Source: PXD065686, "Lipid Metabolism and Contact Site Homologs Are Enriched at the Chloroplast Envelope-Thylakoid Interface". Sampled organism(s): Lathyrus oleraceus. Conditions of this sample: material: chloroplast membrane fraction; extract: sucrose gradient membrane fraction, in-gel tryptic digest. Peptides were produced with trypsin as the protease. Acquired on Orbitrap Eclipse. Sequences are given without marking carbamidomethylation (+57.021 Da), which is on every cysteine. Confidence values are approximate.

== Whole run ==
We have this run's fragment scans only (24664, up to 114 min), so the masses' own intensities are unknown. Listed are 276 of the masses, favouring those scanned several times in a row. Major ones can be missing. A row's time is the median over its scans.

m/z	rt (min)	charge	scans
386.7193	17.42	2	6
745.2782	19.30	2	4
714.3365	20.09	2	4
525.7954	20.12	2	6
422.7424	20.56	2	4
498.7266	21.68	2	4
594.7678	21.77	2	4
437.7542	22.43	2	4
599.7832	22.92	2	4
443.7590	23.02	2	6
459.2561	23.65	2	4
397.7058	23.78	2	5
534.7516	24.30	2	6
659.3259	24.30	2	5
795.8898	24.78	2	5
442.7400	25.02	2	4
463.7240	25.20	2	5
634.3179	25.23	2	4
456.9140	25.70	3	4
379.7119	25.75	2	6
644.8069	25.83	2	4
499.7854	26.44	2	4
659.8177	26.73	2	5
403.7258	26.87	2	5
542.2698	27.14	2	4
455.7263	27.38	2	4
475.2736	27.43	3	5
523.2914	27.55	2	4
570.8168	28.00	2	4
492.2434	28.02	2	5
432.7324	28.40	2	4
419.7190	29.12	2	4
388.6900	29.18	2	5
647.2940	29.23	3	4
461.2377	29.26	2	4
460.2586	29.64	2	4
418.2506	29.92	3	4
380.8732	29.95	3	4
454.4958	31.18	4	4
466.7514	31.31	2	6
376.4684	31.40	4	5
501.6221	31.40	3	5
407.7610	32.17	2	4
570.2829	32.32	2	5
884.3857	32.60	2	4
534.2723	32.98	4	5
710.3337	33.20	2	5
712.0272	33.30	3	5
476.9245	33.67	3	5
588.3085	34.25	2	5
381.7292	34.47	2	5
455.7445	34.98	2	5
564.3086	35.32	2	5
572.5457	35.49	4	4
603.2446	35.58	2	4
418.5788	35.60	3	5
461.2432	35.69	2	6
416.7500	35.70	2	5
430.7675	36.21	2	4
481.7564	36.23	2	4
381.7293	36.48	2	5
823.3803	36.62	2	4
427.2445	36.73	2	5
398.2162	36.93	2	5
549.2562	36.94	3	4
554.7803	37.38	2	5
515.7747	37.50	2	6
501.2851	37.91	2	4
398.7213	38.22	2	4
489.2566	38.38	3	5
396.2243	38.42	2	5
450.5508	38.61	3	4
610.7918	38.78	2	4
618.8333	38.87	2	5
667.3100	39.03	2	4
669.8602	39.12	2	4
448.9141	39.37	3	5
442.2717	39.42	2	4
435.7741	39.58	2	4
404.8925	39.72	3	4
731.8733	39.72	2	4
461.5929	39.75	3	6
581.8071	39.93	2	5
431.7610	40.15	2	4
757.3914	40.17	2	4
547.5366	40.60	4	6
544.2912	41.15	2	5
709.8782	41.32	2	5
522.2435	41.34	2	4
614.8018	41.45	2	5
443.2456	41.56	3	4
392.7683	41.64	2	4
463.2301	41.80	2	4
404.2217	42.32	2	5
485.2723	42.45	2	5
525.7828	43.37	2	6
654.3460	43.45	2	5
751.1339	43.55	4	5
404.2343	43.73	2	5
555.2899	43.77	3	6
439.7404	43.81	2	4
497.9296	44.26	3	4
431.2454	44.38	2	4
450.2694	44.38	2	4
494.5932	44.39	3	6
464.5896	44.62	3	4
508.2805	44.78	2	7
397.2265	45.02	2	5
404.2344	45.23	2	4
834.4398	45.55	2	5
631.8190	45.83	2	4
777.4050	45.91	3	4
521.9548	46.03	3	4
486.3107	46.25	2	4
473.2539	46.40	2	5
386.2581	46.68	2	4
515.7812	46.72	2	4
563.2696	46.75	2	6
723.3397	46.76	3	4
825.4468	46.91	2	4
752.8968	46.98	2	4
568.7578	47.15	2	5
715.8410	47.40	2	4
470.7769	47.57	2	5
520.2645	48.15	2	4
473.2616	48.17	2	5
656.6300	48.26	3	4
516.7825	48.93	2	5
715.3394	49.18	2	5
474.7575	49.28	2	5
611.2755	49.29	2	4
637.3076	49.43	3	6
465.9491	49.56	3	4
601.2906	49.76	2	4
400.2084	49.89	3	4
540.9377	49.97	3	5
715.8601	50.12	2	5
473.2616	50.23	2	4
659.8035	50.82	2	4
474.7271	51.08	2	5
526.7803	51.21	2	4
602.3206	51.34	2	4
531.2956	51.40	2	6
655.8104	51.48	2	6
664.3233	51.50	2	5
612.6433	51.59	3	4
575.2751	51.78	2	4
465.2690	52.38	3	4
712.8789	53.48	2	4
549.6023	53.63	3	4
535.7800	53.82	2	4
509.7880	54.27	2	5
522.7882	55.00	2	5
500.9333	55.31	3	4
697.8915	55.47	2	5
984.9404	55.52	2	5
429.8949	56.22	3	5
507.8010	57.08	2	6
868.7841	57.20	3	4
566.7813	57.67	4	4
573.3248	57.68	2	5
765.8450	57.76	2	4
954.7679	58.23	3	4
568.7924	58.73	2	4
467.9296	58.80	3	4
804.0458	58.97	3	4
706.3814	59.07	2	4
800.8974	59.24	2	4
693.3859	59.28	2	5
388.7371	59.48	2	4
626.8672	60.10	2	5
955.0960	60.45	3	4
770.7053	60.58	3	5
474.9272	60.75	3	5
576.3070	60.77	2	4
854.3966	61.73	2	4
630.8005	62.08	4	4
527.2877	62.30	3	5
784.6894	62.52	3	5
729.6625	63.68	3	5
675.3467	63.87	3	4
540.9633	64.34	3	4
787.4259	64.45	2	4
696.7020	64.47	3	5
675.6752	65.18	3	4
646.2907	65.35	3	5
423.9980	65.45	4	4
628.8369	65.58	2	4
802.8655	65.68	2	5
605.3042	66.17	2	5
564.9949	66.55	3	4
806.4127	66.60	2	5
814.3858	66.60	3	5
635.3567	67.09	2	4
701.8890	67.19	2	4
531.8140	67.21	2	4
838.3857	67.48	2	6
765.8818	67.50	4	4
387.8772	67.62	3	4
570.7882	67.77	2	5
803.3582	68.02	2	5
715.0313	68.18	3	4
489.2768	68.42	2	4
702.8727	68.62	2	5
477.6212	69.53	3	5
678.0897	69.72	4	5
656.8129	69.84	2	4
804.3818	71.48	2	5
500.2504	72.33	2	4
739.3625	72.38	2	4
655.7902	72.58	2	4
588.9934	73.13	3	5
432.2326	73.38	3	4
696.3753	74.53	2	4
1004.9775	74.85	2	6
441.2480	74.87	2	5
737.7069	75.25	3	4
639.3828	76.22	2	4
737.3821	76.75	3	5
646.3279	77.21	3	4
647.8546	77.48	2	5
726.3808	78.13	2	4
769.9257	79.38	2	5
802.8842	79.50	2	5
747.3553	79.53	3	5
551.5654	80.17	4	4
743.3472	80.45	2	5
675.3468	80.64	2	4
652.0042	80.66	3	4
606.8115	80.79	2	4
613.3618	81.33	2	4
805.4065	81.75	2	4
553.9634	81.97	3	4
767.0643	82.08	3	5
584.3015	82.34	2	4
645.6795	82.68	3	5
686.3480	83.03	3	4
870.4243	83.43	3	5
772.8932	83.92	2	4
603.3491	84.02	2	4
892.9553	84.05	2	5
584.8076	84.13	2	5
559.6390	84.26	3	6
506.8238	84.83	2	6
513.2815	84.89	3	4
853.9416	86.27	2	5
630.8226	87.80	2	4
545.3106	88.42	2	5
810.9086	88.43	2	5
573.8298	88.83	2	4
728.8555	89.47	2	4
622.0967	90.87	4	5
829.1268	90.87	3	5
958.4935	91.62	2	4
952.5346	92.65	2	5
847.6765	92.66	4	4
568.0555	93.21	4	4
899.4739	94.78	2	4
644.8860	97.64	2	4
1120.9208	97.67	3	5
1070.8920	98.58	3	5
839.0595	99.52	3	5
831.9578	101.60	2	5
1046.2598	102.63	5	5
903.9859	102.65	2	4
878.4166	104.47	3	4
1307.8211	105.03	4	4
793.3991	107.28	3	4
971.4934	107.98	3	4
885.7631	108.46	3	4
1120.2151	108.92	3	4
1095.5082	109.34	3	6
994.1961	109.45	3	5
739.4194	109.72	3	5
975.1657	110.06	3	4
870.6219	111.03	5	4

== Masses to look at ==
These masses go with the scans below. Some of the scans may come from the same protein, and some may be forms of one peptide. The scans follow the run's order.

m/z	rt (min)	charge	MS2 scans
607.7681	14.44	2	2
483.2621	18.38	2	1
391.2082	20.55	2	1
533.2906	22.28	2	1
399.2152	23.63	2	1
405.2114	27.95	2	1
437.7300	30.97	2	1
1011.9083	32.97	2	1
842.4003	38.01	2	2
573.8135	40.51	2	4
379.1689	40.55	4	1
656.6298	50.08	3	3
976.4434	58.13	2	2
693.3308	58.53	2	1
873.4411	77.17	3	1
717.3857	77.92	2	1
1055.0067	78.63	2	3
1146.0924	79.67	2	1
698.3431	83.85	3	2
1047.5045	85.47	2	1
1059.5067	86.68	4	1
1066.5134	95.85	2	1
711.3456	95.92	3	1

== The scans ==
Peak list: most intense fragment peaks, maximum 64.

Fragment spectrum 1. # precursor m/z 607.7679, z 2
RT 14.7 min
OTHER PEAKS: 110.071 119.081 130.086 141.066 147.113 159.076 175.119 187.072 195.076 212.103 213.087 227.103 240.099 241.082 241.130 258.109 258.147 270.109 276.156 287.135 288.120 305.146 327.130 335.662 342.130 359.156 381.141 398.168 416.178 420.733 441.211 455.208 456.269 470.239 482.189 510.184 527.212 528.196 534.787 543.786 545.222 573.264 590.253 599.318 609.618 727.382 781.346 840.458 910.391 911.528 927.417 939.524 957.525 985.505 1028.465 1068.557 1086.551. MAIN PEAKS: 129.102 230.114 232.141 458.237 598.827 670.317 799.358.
Peak identities: y1 = 175.119 | y2 = 232.141 | y4 = 458.237 | y5 = 573.264 | y5(2+) = 287.135 | y6 = 670.317 | y6(2+) = 335.662 | y7 = 799.358 | y8 = 927.417 | y9 = 1028.465 | b2 = 187.072 | b3 = 288.120 | b4 = 416.178 | b5 = 545.222 | y4-NH3 = 441.211 | y7-H2O = 781.346 | y8-NH3 = 910.391 | y8-H2O(2+) = 455.208 | b3-H2O = 270.109 | b4-H2O = 398.168 | b5-H2O = 527.212 | b5-NH3 = 528.196 | a2 = 159.076 | int. TQ-H2O = 212.103 | int. PD = 213.087 | int. EP = 227.103 | int. TQ = 230.114 | int. QE-H2O = 240.099 | int. QE = 258.109 | int. EPD = 342.130 | int. TQE = 359.156
Leading candidate: ADTQEPDPEGR
Match confidence: confident
Source protein: Thylakoid lumenal 29 kDa protein (KIW84_022219, A0A9D4YA34)

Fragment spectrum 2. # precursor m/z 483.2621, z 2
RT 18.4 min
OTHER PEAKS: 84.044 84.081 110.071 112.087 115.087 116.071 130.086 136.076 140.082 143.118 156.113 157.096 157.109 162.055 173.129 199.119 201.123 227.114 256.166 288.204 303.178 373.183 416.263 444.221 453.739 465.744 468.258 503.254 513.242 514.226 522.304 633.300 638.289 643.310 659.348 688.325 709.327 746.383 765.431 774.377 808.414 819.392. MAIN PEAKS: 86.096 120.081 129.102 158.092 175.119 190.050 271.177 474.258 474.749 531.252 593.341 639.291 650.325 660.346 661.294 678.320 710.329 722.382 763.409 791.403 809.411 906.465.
Peak identities: y1 = 175.119 | y2 = 288.204 | y4 = 522.304 | y5 = 593.341 | y6 = 722.382 | y7 = 809.411 | b3 = 373.183 | b4 = 444.221 | b5 = 531.252 | b6 = 678.320 | b7 = 791.403 | y1-H2O = 157.109 | y1-NH3 = 158.092 | y2-NH3 = 271.177 | b2-NH3 = 227.114 | b5-H2O = 513.242 | b5-NH3 = 514.226 | b6-NH3 = 661.294 | b7-NH3 = 774.377 | a5 = 503.254 | a6 = 650.325 | a7 = 763.409 | precursor-H2O(2+) = 474.258 | precursor-NH3(2+) = 474.749 | immonium E-H2O = 84.044 | immonium L/I = 86.096 | immonium R-NH3 = 112.087 | immonium F = 120.081
Leading candidate: RSEASFLR
Match confidence: confident
Source protein: Tic22-like family protein (KIW84_012783, A0A9D5BIU7)

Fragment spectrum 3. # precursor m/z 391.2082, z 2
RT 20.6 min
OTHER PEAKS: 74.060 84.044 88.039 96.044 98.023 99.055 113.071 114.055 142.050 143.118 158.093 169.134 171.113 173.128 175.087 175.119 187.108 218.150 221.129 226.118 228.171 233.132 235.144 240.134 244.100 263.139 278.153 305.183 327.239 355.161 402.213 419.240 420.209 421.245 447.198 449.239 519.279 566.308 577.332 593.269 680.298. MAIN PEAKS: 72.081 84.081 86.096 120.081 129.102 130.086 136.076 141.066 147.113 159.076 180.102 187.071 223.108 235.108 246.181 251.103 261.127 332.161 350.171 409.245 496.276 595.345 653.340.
Peak identities: y1 = 147.113 | y2 = 246.181 | y3 = 409.245 | y4 = 496.276 | y5 = 595.345 | b2 = 187.071 | y1-H2O = 129.102 | y1-NH3 = 130.086 | y2-H2O = 228.171 | y5-H2O = 577.332 | b4-H2O = 355.161 | a1 = 88.039 | a2 = 159.076 | int. AV-CO = 143.118 | int. AV = 171.113 | int. VS = 187.108 | int. SY-CO = 223.108 | int. YV-CO = 235.144 | int. SY = 251.103 | int. YV = 263.139 | int. VSY-H2O = 332.161 | int. VSY = 350.171 | int. VSYV = 449.239 | immonium V = 72.081 | immonium K-NH3 = 84.081 | immonium Y = 136.076
Leading candidate: DAVSYVK
Match confidence: confident
Source protein: Tic22-like family protein (KIW84_012783, A0A9D5BIU7)

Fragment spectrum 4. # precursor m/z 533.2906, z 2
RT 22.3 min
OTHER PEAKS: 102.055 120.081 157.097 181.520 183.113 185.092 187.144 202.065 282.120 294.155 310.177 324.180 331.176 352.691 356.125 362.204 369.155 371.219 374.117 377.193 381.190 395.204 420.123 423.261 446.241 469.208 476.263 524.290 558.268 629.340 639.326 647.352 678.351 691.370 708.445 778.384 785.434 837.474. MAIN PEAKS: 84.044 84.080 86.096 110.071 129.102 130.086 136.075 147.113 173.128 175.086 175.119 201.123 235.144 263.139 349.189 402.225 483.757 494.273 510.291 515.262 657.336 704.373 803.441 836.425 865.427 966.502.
Peak identities: y1 = 147.113 | y2 = 310.177 | y3 = 423.261 | y4 = 510.291 | y5 = 647.352 | y5(2+) = 324.180 | y6 = 704.373 | y6(2+) = 352.691 | y7 = 803.441 | y7(2+) = 402.225 | y8 = 966.502 | y8(2+) = 483.757 | b2 = 263.139 | b3 = 362.204 | y1-H2O = 129.102 | y1-NH3 = 130.086 | y5-H2O = 629.340 | y7-H2O = 785.434 | a2 = 235.144 | precursor-H2O(2+) = 524.290 | int. VG = 157.097 | int. SI-CO = 173.128 | int. SI-H2O = 183.113 | int. SI = 201.123 | int. GHS = 282.120 | int. VGH = 294.155 | int. VGHS = 381.190 | int. GHSI = 395.204 | immonium K-NH3 = 84.080 | immonium L/I = 86.096 | immonium H = 110.071 | immonium Y = 136.075
Leading candidate: VYVGHSIYK
Match confidence: likely
Competing matches: VYVGHSLYK - unlikely
Mass alone cannot separate the I and L versions.
Source protein: Single-stranded DNA-binding protein WHY1, chloroplastic (KIW84_043919, A0A9D4XJA7)

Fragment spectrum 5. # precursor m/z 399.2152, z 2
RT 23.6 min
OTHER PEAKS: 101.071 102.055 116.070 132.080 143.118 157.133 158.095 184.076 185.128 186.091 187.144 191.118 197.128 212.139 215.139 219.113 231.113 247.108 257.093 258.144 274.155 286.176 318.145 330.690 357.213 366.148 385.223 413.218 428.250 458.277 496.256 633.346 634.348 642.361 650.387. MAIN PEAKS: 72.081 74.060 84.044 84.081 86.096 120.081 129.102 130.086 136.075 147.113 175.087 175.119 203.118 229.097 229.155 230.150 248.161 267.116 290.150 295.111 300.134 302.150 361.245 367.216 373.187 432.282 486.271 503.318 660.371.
Peak identities: y1 = 147.113 | y2 = 248.161 | y3 = 361.245 | y4 = 432.282 | y5 = 503.318 | y6 = 650.387 | b2 = 295.111 | b3 = 366.148 | y1-H2O = 129.102 | y1-NH3 = 130.086 | y2-H2O = 230.150 | b2-CH4SO = 231.113 | b3-CH4SO = 302.150 | b4-CH4SO = 373.187 | b5-CH4SO = 486.271 | a2 = 267.116 | precursor-CH4SO(2+) = 367.216 | int. AIT = 286.176 | int. FAA = 290.150 | int. AAIT = 357.213 | immonium T = 74.060 | immonium K-NH3 = 84.081 | immonium L/I = 86.096 | immonium F = 120.081
Leading candidate: M[+15.9949]FAAITK
Match confidence: confident
Source protein: Tic22-like family protein (KIW84_012783, A0A9D5BIU7)

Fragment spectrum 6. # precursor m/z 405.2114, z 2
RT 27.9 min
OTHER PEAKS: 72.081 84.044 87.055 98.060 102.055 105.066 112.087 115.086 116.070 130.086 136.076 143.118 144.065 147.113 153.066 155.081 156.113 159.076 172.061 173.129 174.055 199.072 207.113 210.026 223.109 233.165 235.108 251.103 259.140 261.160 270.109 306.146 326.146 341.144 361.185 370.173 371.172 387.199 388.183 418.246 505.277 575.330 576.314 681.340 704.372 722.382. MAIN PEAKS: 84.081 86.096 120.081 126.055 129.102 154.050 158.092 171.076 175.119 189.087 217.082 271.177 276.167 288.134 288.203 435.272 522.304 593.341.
Relative to scan 2, the neutral mass is about 156.10 Da lighter. Shared peaks include that scan's y1, y2, y4, y5 and y6. Shifted by that mass: scan 2's b3 to 217.082 (b2 here).
Peak identities: y1 = 175.119 | y2 = 288.203 | y3 = 435.272 | y4 = 522.304 | y5 = 593.341 | y6 = 722.382 | b2 = 217.082 | y1-NH3 = 158.092 | y2-NH3 = 271.177 | y3-NH3 = 418.246 | y4-NH3 = 505.277 | y5-H2O = 575.330 | y5-NH3 = 576.314 | y6-H2O = 704.372 | b2-H2O = 199.072 | b3-H2O = 270.109 | a2 = 189.087 | int. AS = 159.076 | int. SF-CO = 207.113 | int. FL-CO = 233.165 | int. SF = 235.108 | int. FL = 261.160 | int. ASF-H2O = 288.134 | int. ASF = 306.146 | immonium E-H2O = 84.044 | immonium L/I = 86.096 | immonium E = 102.055 | immonium R-NH3 = 112.087 | immonium F = 120.081
Leading candidate: SEASFLR
Match confidence: confident
Source protein: Tic22-like family protein (KIW84_012783, A0A9D5BIU7)

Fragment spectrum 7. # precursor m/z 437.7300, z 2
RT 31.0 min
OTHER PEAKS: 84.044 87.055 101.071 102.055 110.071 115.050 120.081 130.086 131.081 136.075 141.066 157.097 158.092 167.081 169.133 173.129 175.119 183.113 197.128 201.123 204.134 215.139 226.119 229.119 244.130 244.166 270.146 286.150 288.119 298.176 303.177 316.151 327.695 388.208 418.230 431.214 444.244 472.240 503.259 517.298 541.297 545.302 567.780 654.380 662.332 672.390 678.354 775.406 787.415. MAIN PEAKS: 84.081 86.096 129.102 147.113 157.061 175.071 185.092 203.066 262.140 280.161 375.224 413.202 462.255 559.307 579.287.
Peak identities: y1 = 147.113 | y2 = 262.140 | y3 = 375.224 | y4 = 462.255 | y5 = 559.307 | y6 = 672.390 | y7 = 787.415 | b2 = 203.066 | b3 = 316.151 | b4 = 413.202 | y1-H2O = 129.102 | y1-NH3 = 130.086 | y2-H2O = 244.130 | y4-H2O = 444.244 | y5-H2O = 541.297 | y6-H2O = 654.380 | y6-H2O(2+) = 327.695 | a2 = 175.071 | int. PS-CO = 157.097 | int. PS-H2O = 167.081 | int. SI-CO = 173.129 | int. SI-H2O = 183.113 | int. PS = 185.092 | int. SI = 201.123 | int. DI = 229.119 | int. IPS = 298.176 | immonium K-NH3 = 84.081 | immonium L/I = 86.096
Leading candidate: SDIPSIDK
Match confidence: confident
Source protein: Autophagy-related protein (KIW84_042180, A0A9D5AME3)

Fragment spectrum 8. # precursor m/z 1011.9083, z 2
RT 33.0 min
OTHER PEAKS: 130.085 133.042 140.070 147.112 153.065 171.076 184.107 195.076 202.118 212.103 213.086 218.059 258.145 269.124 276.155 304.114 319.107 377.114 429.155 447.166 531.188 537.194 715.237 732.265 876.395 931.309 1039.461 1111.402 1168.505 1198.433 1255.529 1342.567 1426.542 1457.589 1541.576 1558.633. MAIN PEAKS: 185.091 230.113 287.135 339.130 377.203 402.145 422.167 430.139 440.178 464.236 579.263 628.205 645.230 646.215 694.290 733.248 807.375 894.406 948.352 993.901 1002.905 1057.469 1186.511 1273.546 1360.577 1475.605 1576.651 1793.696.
Peak identities: y1 = 147.112 | y2 = 276.155 | y3 = 377.203 | y4 = 464.236 | y5 = 579.263 | y6 = 694.290 | y7 = 807.375 | y8 = 894.406 | y9 = 1057.469 | y10 = 1186.511 | y11 = 1273.546 | y12 = 1360.577 | y13 = 1475.605 | y14 = 1576.651 | y16 = 1793.696 | b2 = 230.113 | b3 = 287.135 | b4 = 447.166 | y1-NH3 = 130.085 | y2-H2O = 258.145 | y8-H2O = 876.395 | y9-H2O = 1039.461 | y10-H2O = 1168.505 | y11-H2O = 1255.529 | y12-H2O = 1342.567 | y13-H2O = 1457.589 | y14-H2O = 1558.633 | b2-H2O = 212.103 | b2-NH3 = 213.086 | b3-H2O = 269.124 | b4-H2O = 429.155 | b4-NH3 = 430.139 | b5-NH3 = 531.188 | b6-H2O = 645.230 | b6-NH3 = 646.215 | b7-H2O = 732.265 | b7-NH3 = 733.248 | b10-H2O = 1111.402 | b11-H2O = 1198.433 | b13-H2O = 1426.542 | b14-H2O = 1541.576 | a2 = 202.118 | precursor-H2O(2+) = 1002.905 | int. GC = 218.059 | int. TDS = 304.114 | int. TGC = 319.107 | int. CTD = 377.114 | immonium C(cam) = 133.042
Leading candidate: QTGCTDSSEYSLDDSTEK
Match confidence: confident
Source protein: Tic22-like family protein (KIW84_012783, A0A9D5BIU7)

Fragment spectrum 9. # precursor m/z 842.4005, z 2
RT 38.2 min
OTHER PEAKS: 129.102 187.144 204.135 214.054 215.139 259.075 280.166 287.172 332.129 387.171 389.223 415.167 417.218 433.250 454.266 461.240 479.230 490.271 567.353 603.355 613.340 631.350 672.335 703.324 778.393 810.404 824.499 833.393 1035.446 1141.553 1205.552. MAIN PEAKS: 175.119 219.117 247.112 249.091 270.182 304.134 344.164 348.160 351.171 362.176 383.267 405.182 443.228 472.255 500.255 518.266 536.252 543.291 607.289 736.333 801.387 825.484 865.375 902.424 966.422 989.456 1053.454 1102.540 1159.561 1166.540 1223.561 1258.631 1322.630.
Peak identities: y2 = 204.135 | y3 = 351.171 | y4 = 479.230 | y5 = 536.252 | y6 = 607.289 | y7 = 736.333 | y8 = 865.375 | y9 = 966.422 | y10 = 1053.454 | y11 = 1166.540 | y12 = 1223.561 | y13 = 1322.630 | b2 = 215.139 | b3 = 362.176 | b4 = 461.240 | b5 = 518.266 | b6 = 631.350 | y1-H2O = 129.102 | y3-CH4SO = 287.172 | y5-CH4SO = 472.255 | y6-CH4SO = 543.291 | y7-CH4SO = 672.335 | y9-CH4SO = 902.424 | y10-CH4SO = 989.456 | y10-H2O = 1035.446 | y11-CH4SO = 1102.540 | y12-CH4SO = 1159.561 | y13-CH4SO = 1258.631 | b3-H2O = 344.164 | b5-CH4SO = 454.266 | b5-H2O = 500.255 | b6-CH4SO = 567.353 | b6-H2O = 613.340 | a2 = 187.144 | a4 = 433.250 | a5 = 490.271 | a6 = 603.355 | precursor-CH4SO(2+) = 810.404 | precursor-H2O(2+) = 833.393 | int. M[+15.9949]V-CO = 219.117 | int. M[+15.9949]V = 247.112 | int. TM[+15.9949] = 249.091 | int. VGL = 270.182 | int. M[+15.9949]VG = 304.134 | int. TM[+15.9949]V = 348.160 | int. TM[+15.9949]VG = 405.182 | int. M[+15.9949]VGL = 417.218
Leading candidate: ITM[+15.9949]VGLSTEEAGQM[+15.9949]GK
Match confidence: confident
Source protein: Tic22-like family protein (KIW84_012783, A0A9D5BIU7)

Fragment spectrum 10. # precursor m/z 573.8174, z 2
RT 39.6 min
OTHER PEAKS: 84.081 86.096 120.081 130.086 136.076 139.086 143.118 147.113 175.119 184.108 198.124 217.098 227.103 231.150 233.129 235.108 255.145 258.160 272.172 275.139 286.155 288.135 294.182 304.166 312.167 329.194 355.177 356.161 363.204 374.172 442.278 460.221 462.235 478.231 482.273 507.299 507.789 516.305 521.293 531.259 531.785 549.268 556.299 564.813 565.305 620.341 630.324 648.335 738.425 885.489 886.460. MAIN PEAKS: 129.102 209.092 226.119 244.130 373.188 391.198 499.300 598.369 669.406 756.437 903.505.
Peak identities: y1 = 175.119 | y2 = 272.172 | y3 = 329.194 | y4 = 442.278 | y5 = 499.300 | y6 = 598.369 | y7 = 669.406 | y8 = 756.437 | y9 = 903.505 | y10(2+) = 516.305 | b2 = 244.130 | b3 = 391.198 | b4 = 478.231 | b5 = 549.268 | b5(2+) = 275.139 | b6 = 648.335 | y2-NH3 = 255.145 | y3-NH3 = 312.167 | y5-NH3 = 482.273 | y8-H2O = 738.425 | y9-H2O = 885.489 | y10-H2O(2+) = 507.299 | y10-NH3(2+) = 507.789 | b2-H2O = 226.119 | b2-NH3 = 227.103 | b3-H2O = 373.188 | b3-NH3 = 374.172 | b4-H2O = 460.221 | b5-H2O = 531.259 | b6-H2O = 630.324 | a3 = 363.204 | a6 = 620.341 | precursor-H2O(2+) = 564.813 | precursor-NH3(2+) = 565.305 | int. FS-H2O = 217.098 | int. FS = 235.108 | immonium K-NH3 = 84.081 | immonium L/I = 86.096 | immonium F = 120.081
Leading candidate: DKFSAVGLGPR
Match confidence: confident
Source protein: Thylakoid lumenal 29 kDa protein (KIW84_022219, A0A9D4YA34)

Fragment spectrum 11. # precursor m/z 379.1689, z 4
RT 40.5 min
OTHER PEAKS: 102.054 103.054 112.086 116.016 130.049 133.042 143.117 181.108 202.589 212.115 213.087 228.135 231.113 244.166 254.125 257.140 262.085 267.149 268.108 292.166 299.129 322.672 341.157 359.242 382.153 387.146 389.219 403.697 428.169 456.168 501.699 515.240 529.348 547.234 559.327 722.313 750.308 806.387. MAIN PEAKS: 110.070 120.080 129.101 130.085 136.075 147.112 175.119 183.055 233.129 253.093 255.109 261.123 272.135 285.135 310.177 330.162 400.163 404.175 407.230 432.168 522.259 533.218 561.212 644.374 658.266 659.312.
Peak identities: y1 = 147.112 | y2 = 310.177 | y3 = 407.230 | y4 = 522.259 | y5 = 659.312 | y5(2+) = 330.162 | y6 = 806.387 | y6(2+) = 403.697 | b2 = 272.135 | b3 = 432.168 | b4 = 561.212 | y1-H2O = 129.101 | y1-NH3 = 130.085 | y2-H2O = 292.166 | y3-H2O = 389.219 | b2-H2O = 254.125 | b2-NH3 = 255.109 | a3 = 404.175 | a4 = 533.218 | int. DP = 213.087 | int. PY-CO = 233.129 | int. HD = 253.093 | int. FH-CO = 257.140 | int. PY = 261.123 | int. FH = 285.135 | int. FHD = 400.163 | int. FFHD = 547.234 | immonium E = 102.054 | immonium H = 110.070 | immonium R-NH3 = 112.086 | immonium F = 120.080 | immonium C(cam) = 133.042 | immonium Y = 136.075
Leading candidate: DRCEFFHDPYK
Match confidence: confident
Source protein: Single-stranded DNA-binding protein WHY1, chloroplastic (KIW84_043919, A0A9D4XJA7)

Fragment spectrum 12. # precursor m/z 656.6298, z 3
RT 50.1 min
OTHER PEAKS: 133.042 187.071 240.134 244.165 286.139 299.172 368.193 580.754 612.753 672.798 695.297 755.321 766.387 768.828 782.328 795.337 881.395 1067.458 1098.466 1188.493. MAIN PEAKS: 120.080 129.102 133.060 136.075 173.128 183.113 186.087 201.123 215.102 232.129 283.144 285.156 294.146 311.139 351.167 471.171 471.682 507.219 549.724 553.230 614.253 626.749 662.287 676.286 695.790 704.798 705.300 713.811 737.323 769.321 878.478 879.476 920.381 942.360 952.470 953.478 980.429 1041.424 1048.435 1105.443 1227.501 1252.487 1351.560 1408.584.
Peak identities: y1 = 133.060 | y2 = 232.129 | b2 = 311.139 | b3 = 471.171 | b7 = 920.381 | b9 = 1048.435 | b10 = 1105.443 | b10(2+) = 553.230 | b11 = 1252.487 | b11(2+) = 626.749 | b12 = 1351.560 | b12(2+) = 676.286 | b13 = 1408.584 | b13(2+) = 704.798 | b14(2+) = 768.828 | y2-NH3 = 215.102 | b11-CH4SO = 1188.493 | b13-H2O(2+) = 695.790 | a2 = 283.144 | int. VT-CO = 173.128 | int. VT-H2O = 183.113 | int. QG = 186.087 | int. VT = 201.123 | int. VGQ = 285.156 | immonium F = 120.080 | immonium C(cam) = 133.042 | immonium Y = 136.075 | b13(2+)+i = 705.300
Leading candidate: FYCSPHQGAGM[+15.9949]VGQVTVN
Match confidence: confident
Source protein: Plastocyanin, chloroplastic (PETE, P16002)

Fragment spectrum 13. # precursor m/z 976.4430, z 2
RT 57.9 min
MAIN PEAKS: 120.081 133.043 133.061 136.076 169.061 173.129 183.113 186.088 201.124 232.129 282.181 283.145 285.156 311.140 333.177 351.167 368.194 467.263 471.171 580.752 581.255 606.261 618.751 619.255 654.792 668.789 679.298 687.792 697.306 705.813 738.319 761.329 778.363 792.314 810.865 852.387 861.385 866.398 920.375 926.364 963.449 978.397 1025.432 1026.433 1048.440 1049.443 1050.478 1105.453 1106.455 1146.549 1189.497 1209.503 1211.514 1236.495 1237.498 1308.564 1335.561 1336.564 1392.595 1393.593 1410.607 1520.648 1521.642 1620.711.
Compared with scan 12, the neutral mass is about 16.00 Da lighter. The peaks in common include scan 12's b2, b3, b7, b9, b10, y1 and y2. Moved by the same mass, divided by the ion's charge: scan 12's b11 to 1236.495, b11(2+) to 618.751, b12 to 1335.561, b13 to 1392.595.
Peak identities: y1 = 133.061 | y2 = 232.129 | y3 = 333.177 | b2 = 311.140 | b3 = 471.171 | b6 = 792.314 | b7 = 920.375 | b9 = 1048.440 | b10 = 1105.453 | b11 = 1236.495 | b11(2+) = 618.751 | b12 = 1335.561 | b13 = 1392.595 | b14 = 1520.648 | b13-H2O(2+) = 687.792 | a2 = 283.145 | int. GAG = 186.088 | int. VGQ = 285.156 | immonium F = 120.081 | immonium C(cam) = 133.043 | immonium Y = 136.076 | b11(2+)+i = 619.255 | b9+i = 1049.443
Leading candidate: FYCSPHQGAGMVGQVTVN
Match confidence: confident
Source protein: Plastocyanin, chloroplastic (PETE, P16002)

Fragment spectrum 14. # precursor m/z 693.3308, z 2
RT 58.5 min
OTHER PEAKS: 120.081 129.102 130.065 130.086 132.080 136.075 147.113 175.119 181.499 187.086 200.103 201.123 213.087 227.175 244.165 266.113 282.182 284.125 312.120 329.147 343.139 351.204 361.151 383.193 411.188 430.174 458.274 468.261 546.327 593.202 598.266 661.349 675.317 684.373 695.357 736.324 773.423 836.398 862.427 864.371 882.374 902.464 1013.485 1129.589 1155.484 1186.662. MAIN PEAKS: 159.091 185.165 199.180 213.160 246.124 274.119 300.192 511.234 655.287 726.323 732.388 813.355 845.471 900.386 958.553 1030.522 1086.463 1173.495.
Peak identities: y1 = 147.113 | y3 = 351.204 | y4 = 511.234 | y5 = 598.266 | y6 = 655.287 | y7 = 726.323 | y8 = 813.355 | y9 = 900.386 | y10 = 1086.463 | y11 = 1173.495 | b2 = 213.160 | b3 = 300.192 | y1-H2O = 129.102 | y1-NH3 = 130.086 | y9-H2O = 882.374 | y11-H2O = 1155.484 | b3-H2O = 282.182 | b4-H2O = 468.261 | a2 = 185.165 | int. IS = 201.123 | int. SW-CO = 246.124 | int. SW = 274.119 | int. SWS-H2O = 343.139 | int. SWS = 361.151 | immonium F = 120.081 | immonium W = 159.091
Leading candidate: VISWSSAGSCGFK
Match confidence: confident
Source protein: Small ribosomal subunit protein uS11c (rps11, P06587)
Apparently also in the isolation window: QAEVLLADGQLTK, 2+, precursor 693.39. Ions: b2 = 200.103 | b3 = 329.147 | y5 = 546.327 | y6 = 661.349 | y7 = 732.388 | y8 = 845.471 | y9 = 958.553 | y11 = 1186.662

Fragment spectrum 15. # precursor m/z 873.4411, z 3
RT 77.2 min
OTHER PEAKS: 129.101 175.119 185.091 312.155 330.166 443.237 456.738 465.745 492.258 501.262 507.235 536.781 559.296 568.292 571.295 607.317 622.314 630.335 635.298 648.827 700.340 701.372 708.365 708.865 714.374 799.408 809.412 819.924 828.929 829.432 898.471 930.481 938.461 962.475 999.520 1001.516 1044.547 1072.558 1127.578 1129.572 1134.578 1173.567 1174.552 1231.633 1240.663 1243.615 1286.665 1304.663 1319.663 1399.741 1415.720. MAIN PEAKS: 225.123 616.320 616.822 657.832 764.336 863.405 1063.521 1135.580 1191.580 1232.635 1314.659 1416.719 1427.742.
Peak identities: y1 = 175.119 | y4 = 507.235 | y5 = 635.298 | y6 = 764.336 | y7 = 863.405 | y8 = 962.475 | y9 = 1063.521 | y10 = 1191.580 | y11 = 1304.663 | y15(2+) = 809.412 | b5 = 559.296 | b6 = 630.335 | b7 = 701.372 | b8 = 829.432 | b9 = 930.481 | b9(2+) = 465.745 | b10 = 1001.516 | b10(2+) = 501.262 | b11 = 1072.558 | b11(2+) = 536.781 | b12 = 1129.572 | b13 = 1243.615 | b13(2+) = 622.314 | b14 = 1314.659 | b14(2+) = 657.832 | b15 = 1427.742 | b15(2+) = 714.374 | b17(2+) = 828.929 | y4-CH4SO = 443.237 | y5-CH4SO = 571.295 | y6-CH4SO = 700.340 | y7-CH4SO = 799.408 | y8-CH4SO = 898.471 | y9-CH4SO = 999.520 | y10-CH4SO = 1127.578 | y10-H2O = 1173.567 | y10-NH3 = 1174.552 | y11-CH4SO = 1240.663 | y11-H2O = 1286.665 | b9-H2O(2+) = 456.738 | b10-H2O(2+) = 492.258 | b14-H2O(2+) = 648.827 | b17-H2O(2+) = 819.924 | a15 = 1399.741
Leading candidate: RGTPFAAQTAAGNAIQTVVEQGM[+15.9949]QR
Match confidence: confident
Source protein: Small ribosomal subunit protein uS11c (rps11, P06587)

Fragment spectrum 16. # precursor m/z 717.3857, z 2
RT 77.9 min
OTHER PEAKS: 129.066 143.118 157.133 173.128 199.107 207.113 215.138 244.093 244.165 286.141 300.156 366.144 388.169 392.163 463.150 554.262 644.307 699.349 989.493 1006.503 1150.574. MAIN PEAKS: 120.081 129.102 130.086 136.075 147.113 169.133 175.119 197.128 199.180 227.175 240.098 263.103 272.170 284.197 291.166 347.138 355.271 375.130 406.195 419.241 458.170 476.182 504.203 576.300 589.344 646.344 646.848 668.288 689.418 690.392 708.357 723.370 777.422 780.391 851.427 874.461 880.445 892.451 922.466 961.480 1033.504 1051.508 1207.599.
Peak identities: y1 = 147.113 | y3 = 291.166 | y4 = 406.195 | y6 = 576.300 | y7 = 723.370 | y8 = 780.391 | y9 = 851.427 | y10 = 922.466 | y11 = 1051.508 | y12 = 1150.574 | y13 = 1207.599 | b2 = 227.175 | b3 = 284.197 | y1-H2O = 129.102 | y1-NH3 = 130.086 | y11-H2O = 1033.504 | a2 = 199.180 | int. AG = 129.066 | int. GVE = 286.141 | int. VEA = 300.156 | immonium F = 120.081
Leading candidate: LIGVEAAGFGLDSGK
Match confidence: confident
Source protein: Tryptophan synthase (KIW84_055048, A0A9D5AKV4)

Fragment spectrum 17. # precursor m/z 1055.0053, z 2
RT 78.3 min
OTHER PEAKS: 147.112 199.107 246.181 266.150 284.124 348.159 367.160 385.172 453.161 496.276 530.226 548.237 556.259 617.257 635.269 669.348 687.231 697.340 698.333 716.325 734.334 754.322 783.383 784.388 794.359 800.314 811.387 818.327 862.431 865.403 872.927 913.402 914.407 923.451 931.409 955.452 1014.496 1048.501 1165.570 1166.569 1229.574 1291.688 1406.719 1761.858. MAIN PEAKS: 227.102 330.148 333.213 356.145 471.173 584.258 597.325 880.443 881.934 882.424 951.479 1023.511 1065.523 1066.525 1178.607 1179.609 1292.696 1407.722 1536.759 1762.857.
Peak identities: y1 = 147.112 | y2 = 246.181 | y3 = 333.213 | y4 = 496.276 | y5 = 597.325 | y7 = 783.383 | y8 = 880.443 | y9 = 951.479 | y10 = 1065.523 | y11 = 1178.607 | y12 = 1291.688 | y13 = 1406.719 | y16 = 1761.858 | b3 = 348.159 | b7 = 818.327 | b8 = 931.409 | b11 = 1229.574 | y8-H2O = 862.431 | y10-NH3 = 1048.501 | b3-H2O = 330.148 | b7-CH4SO = 754.322 | b7-H2O = 800.314 | b8-H2O = 913.402 | b11-CH4SO = 1165.570 | int. PE-CO = 199.107 | int. PE = 227.102 | int. PGE = 284.124 | int. PEE = 356.145 | int. PGET = 385.172 | int. PEED = 471.173 | int. PGETY = 548.237 | int. PEEDL = 584.258 | int. PGETYS = 635.269 | int. PEEDLL = 697.340 | b8-H2O+i = 914.407 | y10+i = 1066.525 | b11-CH4SO+i = 1166.569
Leading candidate: ISM[+15.9949]PEEDLLNAPGETYSVK
Match confidence: confident
Source protein: Plastocyanin, chloroplastic (PETE, P16002)

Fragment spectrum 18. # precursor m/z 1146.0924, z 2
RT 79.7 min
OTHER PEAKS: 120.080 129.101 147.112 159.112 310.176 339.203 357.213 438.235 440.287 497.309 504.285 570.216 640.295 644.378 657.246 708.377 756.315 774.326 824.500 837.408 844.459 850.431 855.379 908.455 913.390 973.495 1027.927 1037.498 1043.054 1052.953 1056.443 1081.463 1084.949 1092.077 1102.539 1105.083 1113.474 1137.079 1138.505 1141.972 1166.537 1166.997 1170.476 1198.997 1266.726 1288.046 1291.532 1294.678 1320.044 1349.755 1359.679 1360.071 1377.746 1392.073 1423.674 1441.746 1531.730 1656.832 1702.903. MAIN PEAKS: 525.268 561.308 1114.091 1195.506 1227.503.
Peak identities: y1 = 147.112 | y2 = 310.176 | y4 = 438.235 | y5 = 525.268 | y6 = 640.295 | y8 = 850.431 | b4 = 357.213 | b8 = 824.500 | b13 = 1441.746 | y1-H2O = 129.101 | y15-CH4SO = 1656.832 | b4-H2O = 339.203 | b13-CH4SO = 1377.746 | precursor-CH4SO(2+) = 1114.091 | precursor-H2O(2+) = 1137.079 | immonium F = 120.080
Leading candidate: AALTITPRPPEFM[+15.9949]PLDSGAYK
Match confidence: probable
Source protein: Single-stranded DNA-binding protein WHY1, chloroplastic (KIW84_043919, A0A9D4XJA7)

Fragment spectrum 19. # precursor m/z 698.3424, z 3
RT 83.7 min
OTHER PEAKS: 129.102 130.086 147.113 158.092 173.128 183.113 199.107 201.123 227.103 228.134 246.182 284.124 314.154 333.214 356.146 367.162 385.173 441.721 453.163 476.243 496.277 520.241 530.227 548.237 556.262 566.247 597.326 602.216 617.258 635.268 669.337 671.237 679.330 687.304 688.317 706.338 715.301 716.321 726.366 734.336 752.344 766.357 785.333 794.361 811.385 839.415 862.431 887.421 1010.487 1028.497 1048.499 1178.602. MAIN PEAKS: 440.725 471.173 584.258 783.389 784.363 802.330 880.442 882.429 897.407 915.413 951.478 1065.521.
Compared with scan 17, the neutral mass is about 15.99 Da lighter. The peaks in common include scan 17's y3, y4, y5, y7, y8, y9, y10 and y11. Shifted by that mass: that scan's b7 to 802.330, b8 to 915.413.
Peak identities: y1 = 147.113 | y2 = 246.182 | y3 = 333.214 | y4 = 496.277 | y5 = 597.326 | y6 = 726.366 | y7 = 783.389 | y8 = 880.442 | y8(2+) = 440.725 | y9 = 951.478 | y9(2+) = 476.243 | y10 = 1065.521 | y11 = 1178.602 | b2 = 201.123 | b6 = 687.304 | b7 = 802.330 | b8 = 915.413 | b9 = 1028.497 | y1-H2O = 129.102 | y1-NH3 = 130.086 | y7-NH3 = 766.357 | y8-H2O = 862.431 | y10-NH3 = 1048.499 | b2-H2O = 183.113 | b3-H2O = 314.154 | b8-H2O = 897.407 | b9-H2O = 1010.487 | a2 = 173.128 | a8 = 887.421 | int. PE-CO = 199.107 | int. PE = 227.103 | int. LN = 228.134 | int. PGE = 284.124 | int. PEE = 356.146 | int. PGET = 385.173 | int. PEED = 471.173 | int. PGETY = 548.237 | int. PEEDL = 584.258 | int. PGETYS = 635.268
Leading candidate: ISMPEEDLLNAPGETYSVK
Match confidence: confident
Source protein: Plastocyanin, chloroplastic (PETE, P16002)

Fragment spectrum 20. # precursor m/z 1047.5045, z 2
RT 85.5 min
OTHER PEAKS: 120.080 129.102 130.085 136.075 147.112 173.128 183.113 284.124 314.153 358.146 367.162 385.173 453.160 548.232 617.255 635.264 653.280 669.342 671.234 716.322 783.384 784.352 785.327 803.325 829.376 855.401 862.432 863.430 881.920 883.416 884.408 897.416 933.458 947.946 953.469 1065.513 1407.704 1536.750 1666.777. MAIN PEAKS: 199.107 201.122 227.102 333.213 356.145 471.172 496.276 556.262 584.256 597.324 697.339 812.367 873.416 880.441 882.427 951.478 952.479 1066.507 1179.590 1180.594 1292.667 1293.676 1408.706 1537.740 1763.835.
Compared with scan 19, the neutral mass is about 0.99 Da heavier. The peaks in common include that scan's b2, y1, y3, y4, y5, y7, y8 and y9. Moved by the same mass: that scan's y10 to 1066.507, y11 to 1179.590.
Peak identities: y1 = 147.112 | y3 = 333.213 | y4 = 496.276 | y5 = 597.324 | y7 = 783.384 | y8 = 880.441 | y9 = 951.478 | y10 = 1066.507 | y11 = 1179.590 | y12 = 1292.667 | y13 = 1407.704 | y14 = 1536.750 | y16(2+) = 881.920 | b2 = 201.122 | y1-H2O = 129.102 | y1-NH3 = 130.085 | y8-H2O = 862.432 | y9-H2O = 933.458 | y16-NH3(2+) = 873.416 | b2-H2O = 183.113 | b3-H2O = 314.153 | a2 = 173.128 | int. PE-CO = 199.107 | int. PE = 227.102 | int. N[+0.9840]AP = 284.124 | int. PEE = 356.145 | int. PGET = 385.173 | int. PEED = 471.172 | int. PGETY = 548.232 | int. PEEDL = 584.256 | int. PGETYS = 635.264 | int. PEEDLL = 697.339 | immonium Y = 136.075 | y9+i = 952.479 | y11+i = 1180.594 | y12+i = 1293.676
Leading candidate: ISMPEEDLLN[+0.9840]APGETYSVK
Match confidence: confident
Source protein: Plastocyanin, chloroplastic (PETE, P16002)

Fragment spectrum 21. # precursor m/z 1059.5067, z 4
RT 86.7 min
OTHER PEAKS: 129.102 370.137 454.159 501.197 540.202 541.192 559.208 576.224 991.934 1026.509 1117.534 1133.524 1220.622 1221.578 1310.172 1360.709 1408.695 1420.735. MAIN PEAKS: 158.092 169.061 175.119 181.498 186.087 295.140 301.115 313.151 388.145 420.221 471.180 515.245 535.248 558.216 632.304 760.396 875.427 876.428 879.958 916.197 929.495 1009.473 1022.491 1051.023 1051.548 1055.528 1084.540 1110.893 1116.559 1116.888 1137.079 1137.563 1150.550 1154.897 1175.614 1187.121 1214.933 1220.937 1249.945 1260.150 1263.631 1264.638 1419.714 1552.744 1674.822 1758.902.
Peak identities: y1 = 175.119 | y4 = 420.221 | y5 = 535.248 | y6 = 632.304 | y7 = 760.396 | y8 = 875.427 | y9 = 1022.491 | y10 = 1150.550 | y11 = 1263.631 | y13 = 1419.714 | y16 = 1758.902 | y16(2+) = 879.958 | y17(2+) = 929.495 | y21(2+) = 1137.079 | y23(2+) = 1260.150 | y31(3+) = 1116.559 | y34(3+) = 1220.622 | b2 = 186.087 | b3 = 301.115 | b4 = 388.145 | b6 = 576.224 | y10-NH3 = 1133.524 | b2-NH3 = 169.061 | b4-H2O = 370.137 | b5-H2O = 471.180 | b6-H2O = 558.216 | b6-NH3 = 559.208 | a2 = 158.092 | int. PTN-H2O = 295.140 | int. PTN = 313.151 | int. PSSND = 501.197 | y8+i = 876.428 | y11+i = 1264.638
Leading candidate: NADSTSPTNPSSNDQTVFVGDKDVPLEGVIQFDKPN[+0.9840]SSAR
Match confidence: probable
Source protein: Transmembrane protein (KIW84_060497, A0A9D4W0B2)

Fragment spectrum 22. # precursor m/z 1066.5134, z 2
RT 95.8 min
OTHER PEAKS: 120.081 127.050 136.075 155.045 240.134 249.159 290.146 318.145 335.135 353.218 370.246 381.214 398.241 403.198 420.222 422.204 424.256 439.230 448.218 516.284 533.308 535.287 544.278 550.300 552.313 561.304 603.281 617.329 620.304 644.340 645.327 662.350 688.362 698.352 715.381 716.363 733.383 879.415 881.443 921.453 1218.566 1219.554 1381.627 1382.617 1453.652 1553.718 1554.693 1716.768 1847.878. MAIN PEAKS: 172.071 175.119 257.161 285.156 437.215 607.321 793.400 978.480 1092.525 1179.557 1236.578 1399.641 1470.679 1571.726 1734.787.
Peak identities: y1 = 175.119 | y2 = 290.146 | y3 = 437.215 | y4 = 550.300 | y5 = 607.321 | y6 = 793.400 | y7 = 921.453 | y8 = 978.480 | y9 = 1092.525 | y10 = 1179.557 | y11 = 1236.578 | y12 = 1399.641 | y13 = 1470.679 | y14 = 1571.726 | y15 = 1734.787 | y16 = 1847.878 | b2 = 172.071 | b3 = 285.156 | b4 = 398.241 | b5 = 561.304 | b6 = 662.350 | b7 = 733.383 | y11-H2O = 1218.566 | y11-NH3 = 1219.554 | y12-H2O = 1381.627 | y12-NH3 = 1382.617 | y13-NH3 = 1453.652 | y14-H2O = 1553.718 | y14-NH3 = 1554.693 | y15-H2O = 1716.768 | b2-NH3 = 155.045 | b4-NH3 = 381.214 | b5-NH3 = 544.278 | b6-H2O = 644.340 | b6-NH3 = 645.327 | b7-H2O = 715.381 | b7-NH3 = 716.363 | a3 = 257.161 | a4 = 370.246 | a5 = 533.308 | immonium F = 120.081 | immonium Y = 136.075
Leading candidate: GNLLYTAYGSNGQWGLFDR
Match confidence: confident
Source protein: Thylakoid lumenal 29 kDa protein (KIW84_022219, A0A9D4YA34)

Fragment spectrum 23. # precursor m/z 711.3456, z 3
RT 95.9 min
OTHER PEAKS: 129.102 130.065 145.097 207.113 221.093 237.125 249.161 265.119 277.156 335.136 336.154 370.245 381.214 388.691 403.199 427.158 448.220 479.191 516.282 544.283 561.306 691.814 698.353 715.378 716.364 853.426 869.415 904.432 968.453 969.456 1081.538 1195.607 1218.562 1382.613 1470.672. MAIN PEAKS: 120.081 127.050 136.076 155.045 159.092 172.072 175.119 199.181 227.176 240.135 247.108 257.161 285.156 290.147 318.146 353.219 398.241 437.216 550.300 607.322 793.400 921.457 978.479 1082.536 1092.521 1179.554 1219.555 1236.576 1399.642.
Same neutral mass as scan 22, in a different charge state and at about the same time. The peaks in common include that scan's y6, y7, y8, y9, y10, y11, y12 and y13.
Peak identities: y1 = 175.119 | y2 = 290.147 | y3 = 437.216 | y4 = 550.300 | y5 = 607.322 | y6 = 793.400 | y7 = 921.457 | y8 = 978.479 | y9 = 1092.521 | y10 = 1179.554 | y11 = 1236.576 | y12 = 1399.642 | y13 = 1470.672 | b2 = 172.072 | b3 = 285.156 | b4 = 398.241 | b5 = 561.306 | y6-NH3(2+) = 388.691 | y7-NH3 = 904.432 | y11-H2O = 1218.562 | y11-NH3 = 1219.555 | y12-NH3 = 1382.613 | y12-NH3(2+) = 691.814 | b2-NH3 = 155.045 | b4-NH3 = 381.214 | b5-NH3 = 544.283 | b7-H2O = 715.378 | b7-NH3 = 716.364 | a3 = 257.161 | a4 = 370.245 | int. LL-CO = 199.181 | int. YG = 221.093 | int. LL = 227.176 | int. YT-CO = 237.125 | int. YT-H2O = 247.108 | int. LY-CO = 249.161 | int. YT = 265.119 | int. LY = 277.156 | int. YTA-H2O = 318.146 | int. YTA = 336.154 | immonium F = 120.081 | immonium Y = 136.076 | immonium W = 159.092
Leading candidate: GNLLYTAYGSNGQWGLFDR
Match confidence: confident
Source protein: Thylakoid lumenal 29 kDa protein (KIW84_022219, A0A9D4YA34)

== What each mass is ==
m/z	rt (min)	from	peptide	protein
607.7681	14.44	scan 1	ADTQEPDPEGR	Thylakoid lumenal 29 kDa protein (A0A9D4YA34)
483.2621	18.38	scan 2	RSEASFLR	Tic22-like family protein (A0A9D5BIU7)
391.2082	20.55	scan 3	DAVSYVK	Tic22-like family protein (A0A9D5BIU7)
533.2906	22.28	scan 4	VYVGHSIYK (I or L uncertain)	Single-stranded DNA-binding protein WHY1, chloroplastic (A0A9D4XJA7)
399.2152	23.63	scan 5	M[+15.9949]FAAITK	Tic22-like family protein (A0A9D5BIU7)
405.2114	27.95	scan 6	SEASFLR	Tic22-like family protein (A0A9D5BIU7)
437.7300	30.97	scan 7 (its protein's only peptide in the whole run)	SDIPSIDK	Autophagy-related protein (A0A9D5AME3) (rests on one peptide)
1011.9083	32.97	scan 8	QTGCTDSSEYSLDDSTEK	Tic22-like family protein (A0A9D5BIU7)
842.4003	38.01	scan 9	ITM[+15.9949]VGLSTEEAGQM[+15.9949]GK	Tic22-like family protein (A0A9D5BIU7)
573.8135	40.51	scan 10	DKFSAVGLGPR	Thylakoid lumenal 29 kDa protein (A0A9D4YA34)
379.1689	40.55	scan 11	DRCEFFHDPYK	Single-stranded DNA-binding protein WHY1, chloroplastic (A0A9D4XJA7)
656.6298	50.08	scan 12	FYCSPHQGAGM[+15.9949]VGQVTVN	PETE
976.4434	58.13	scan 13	FYCSPHQGAGMVGQVTVN	PETE
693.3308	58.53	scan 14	VISWSSAGSCGFK	rps11
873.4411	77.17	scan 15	RGTPFAAQTAAGNAIQTVVEQGM[+15.9949]QR	rps11
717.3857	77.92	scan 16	LIGVEAAGFGLDSGK	Tryptophan synthase (A0A9D5AKV4)
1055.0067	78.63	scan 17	ISM[+15.9949]PEEDLLNAPGETYSVK	PETE
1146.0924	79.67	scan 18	AALTITPRPPEFM[+15.9949]PLDSGAYK	Single-stranded DNA-binding protein WHY1, chloroplastic (A0A9D4XJA7)
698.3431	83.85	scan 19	ISMPEEDLLNAPGETYSVK	PETE
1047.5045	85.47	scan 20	ISMPEEDLLN[+0.9840]APGETYSVK	PETE
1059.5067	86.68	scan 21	NADSTSPTNPSSNDQTVFVGDKDVPLEGVIQFDKPN[+0.9840]SSAR	Transmembrane protein (A0A9D4W0B2)
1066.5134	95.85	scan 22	GNLLYTAYGSNGQWGLFDR	Thylakoid lumenal 29 kDa protein (A0A9D4YA34)
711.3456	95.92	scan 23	GNLLYTAYGSNGQWGLFDR	Thylakoid lumenal 29 kDa protein (A0A9D4YA34)

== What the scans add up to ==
- Scans 1, 10, 22 and 23: 3 peptides of Thylakoid lumenal 29 kDa protein (KIW84_022219, A0A9D4YA34). These scans cover residues 214-232, 237-247 and 261-271 of its 353 residues.
- Scans 2, 3, 5, 6, 8 and 9: 6 peptides of Tic22-like family protein (KIW84_012783, A0A9D5BIU7). These scans cover residues 136-142, 158-164, 363-370, 389-406 and 428-443 of its 508 residues.
- Scans 4, 11 and 18: 3 peptides of Single-stranded DNA-binding protein WHY1, chloroplastic (KIW84_043919, A0A9D4XJA7). These scans cover residues 84-92, 95-115 and 160-170 of its 270 residues.
- Scans 12, 13, 17, 19 and 20: 2 peptides of Plastocyanin, chloroplastic (PETE, P16002). These scans cover residues 124-142 and 151-168 of its 168 residues.
- Scans 14 and 15: 2 peptides of Small ribosomal subunit protein uS11c (rps11, P06587). These scans cover residues 50-62 and 66-90 of its 138 residues.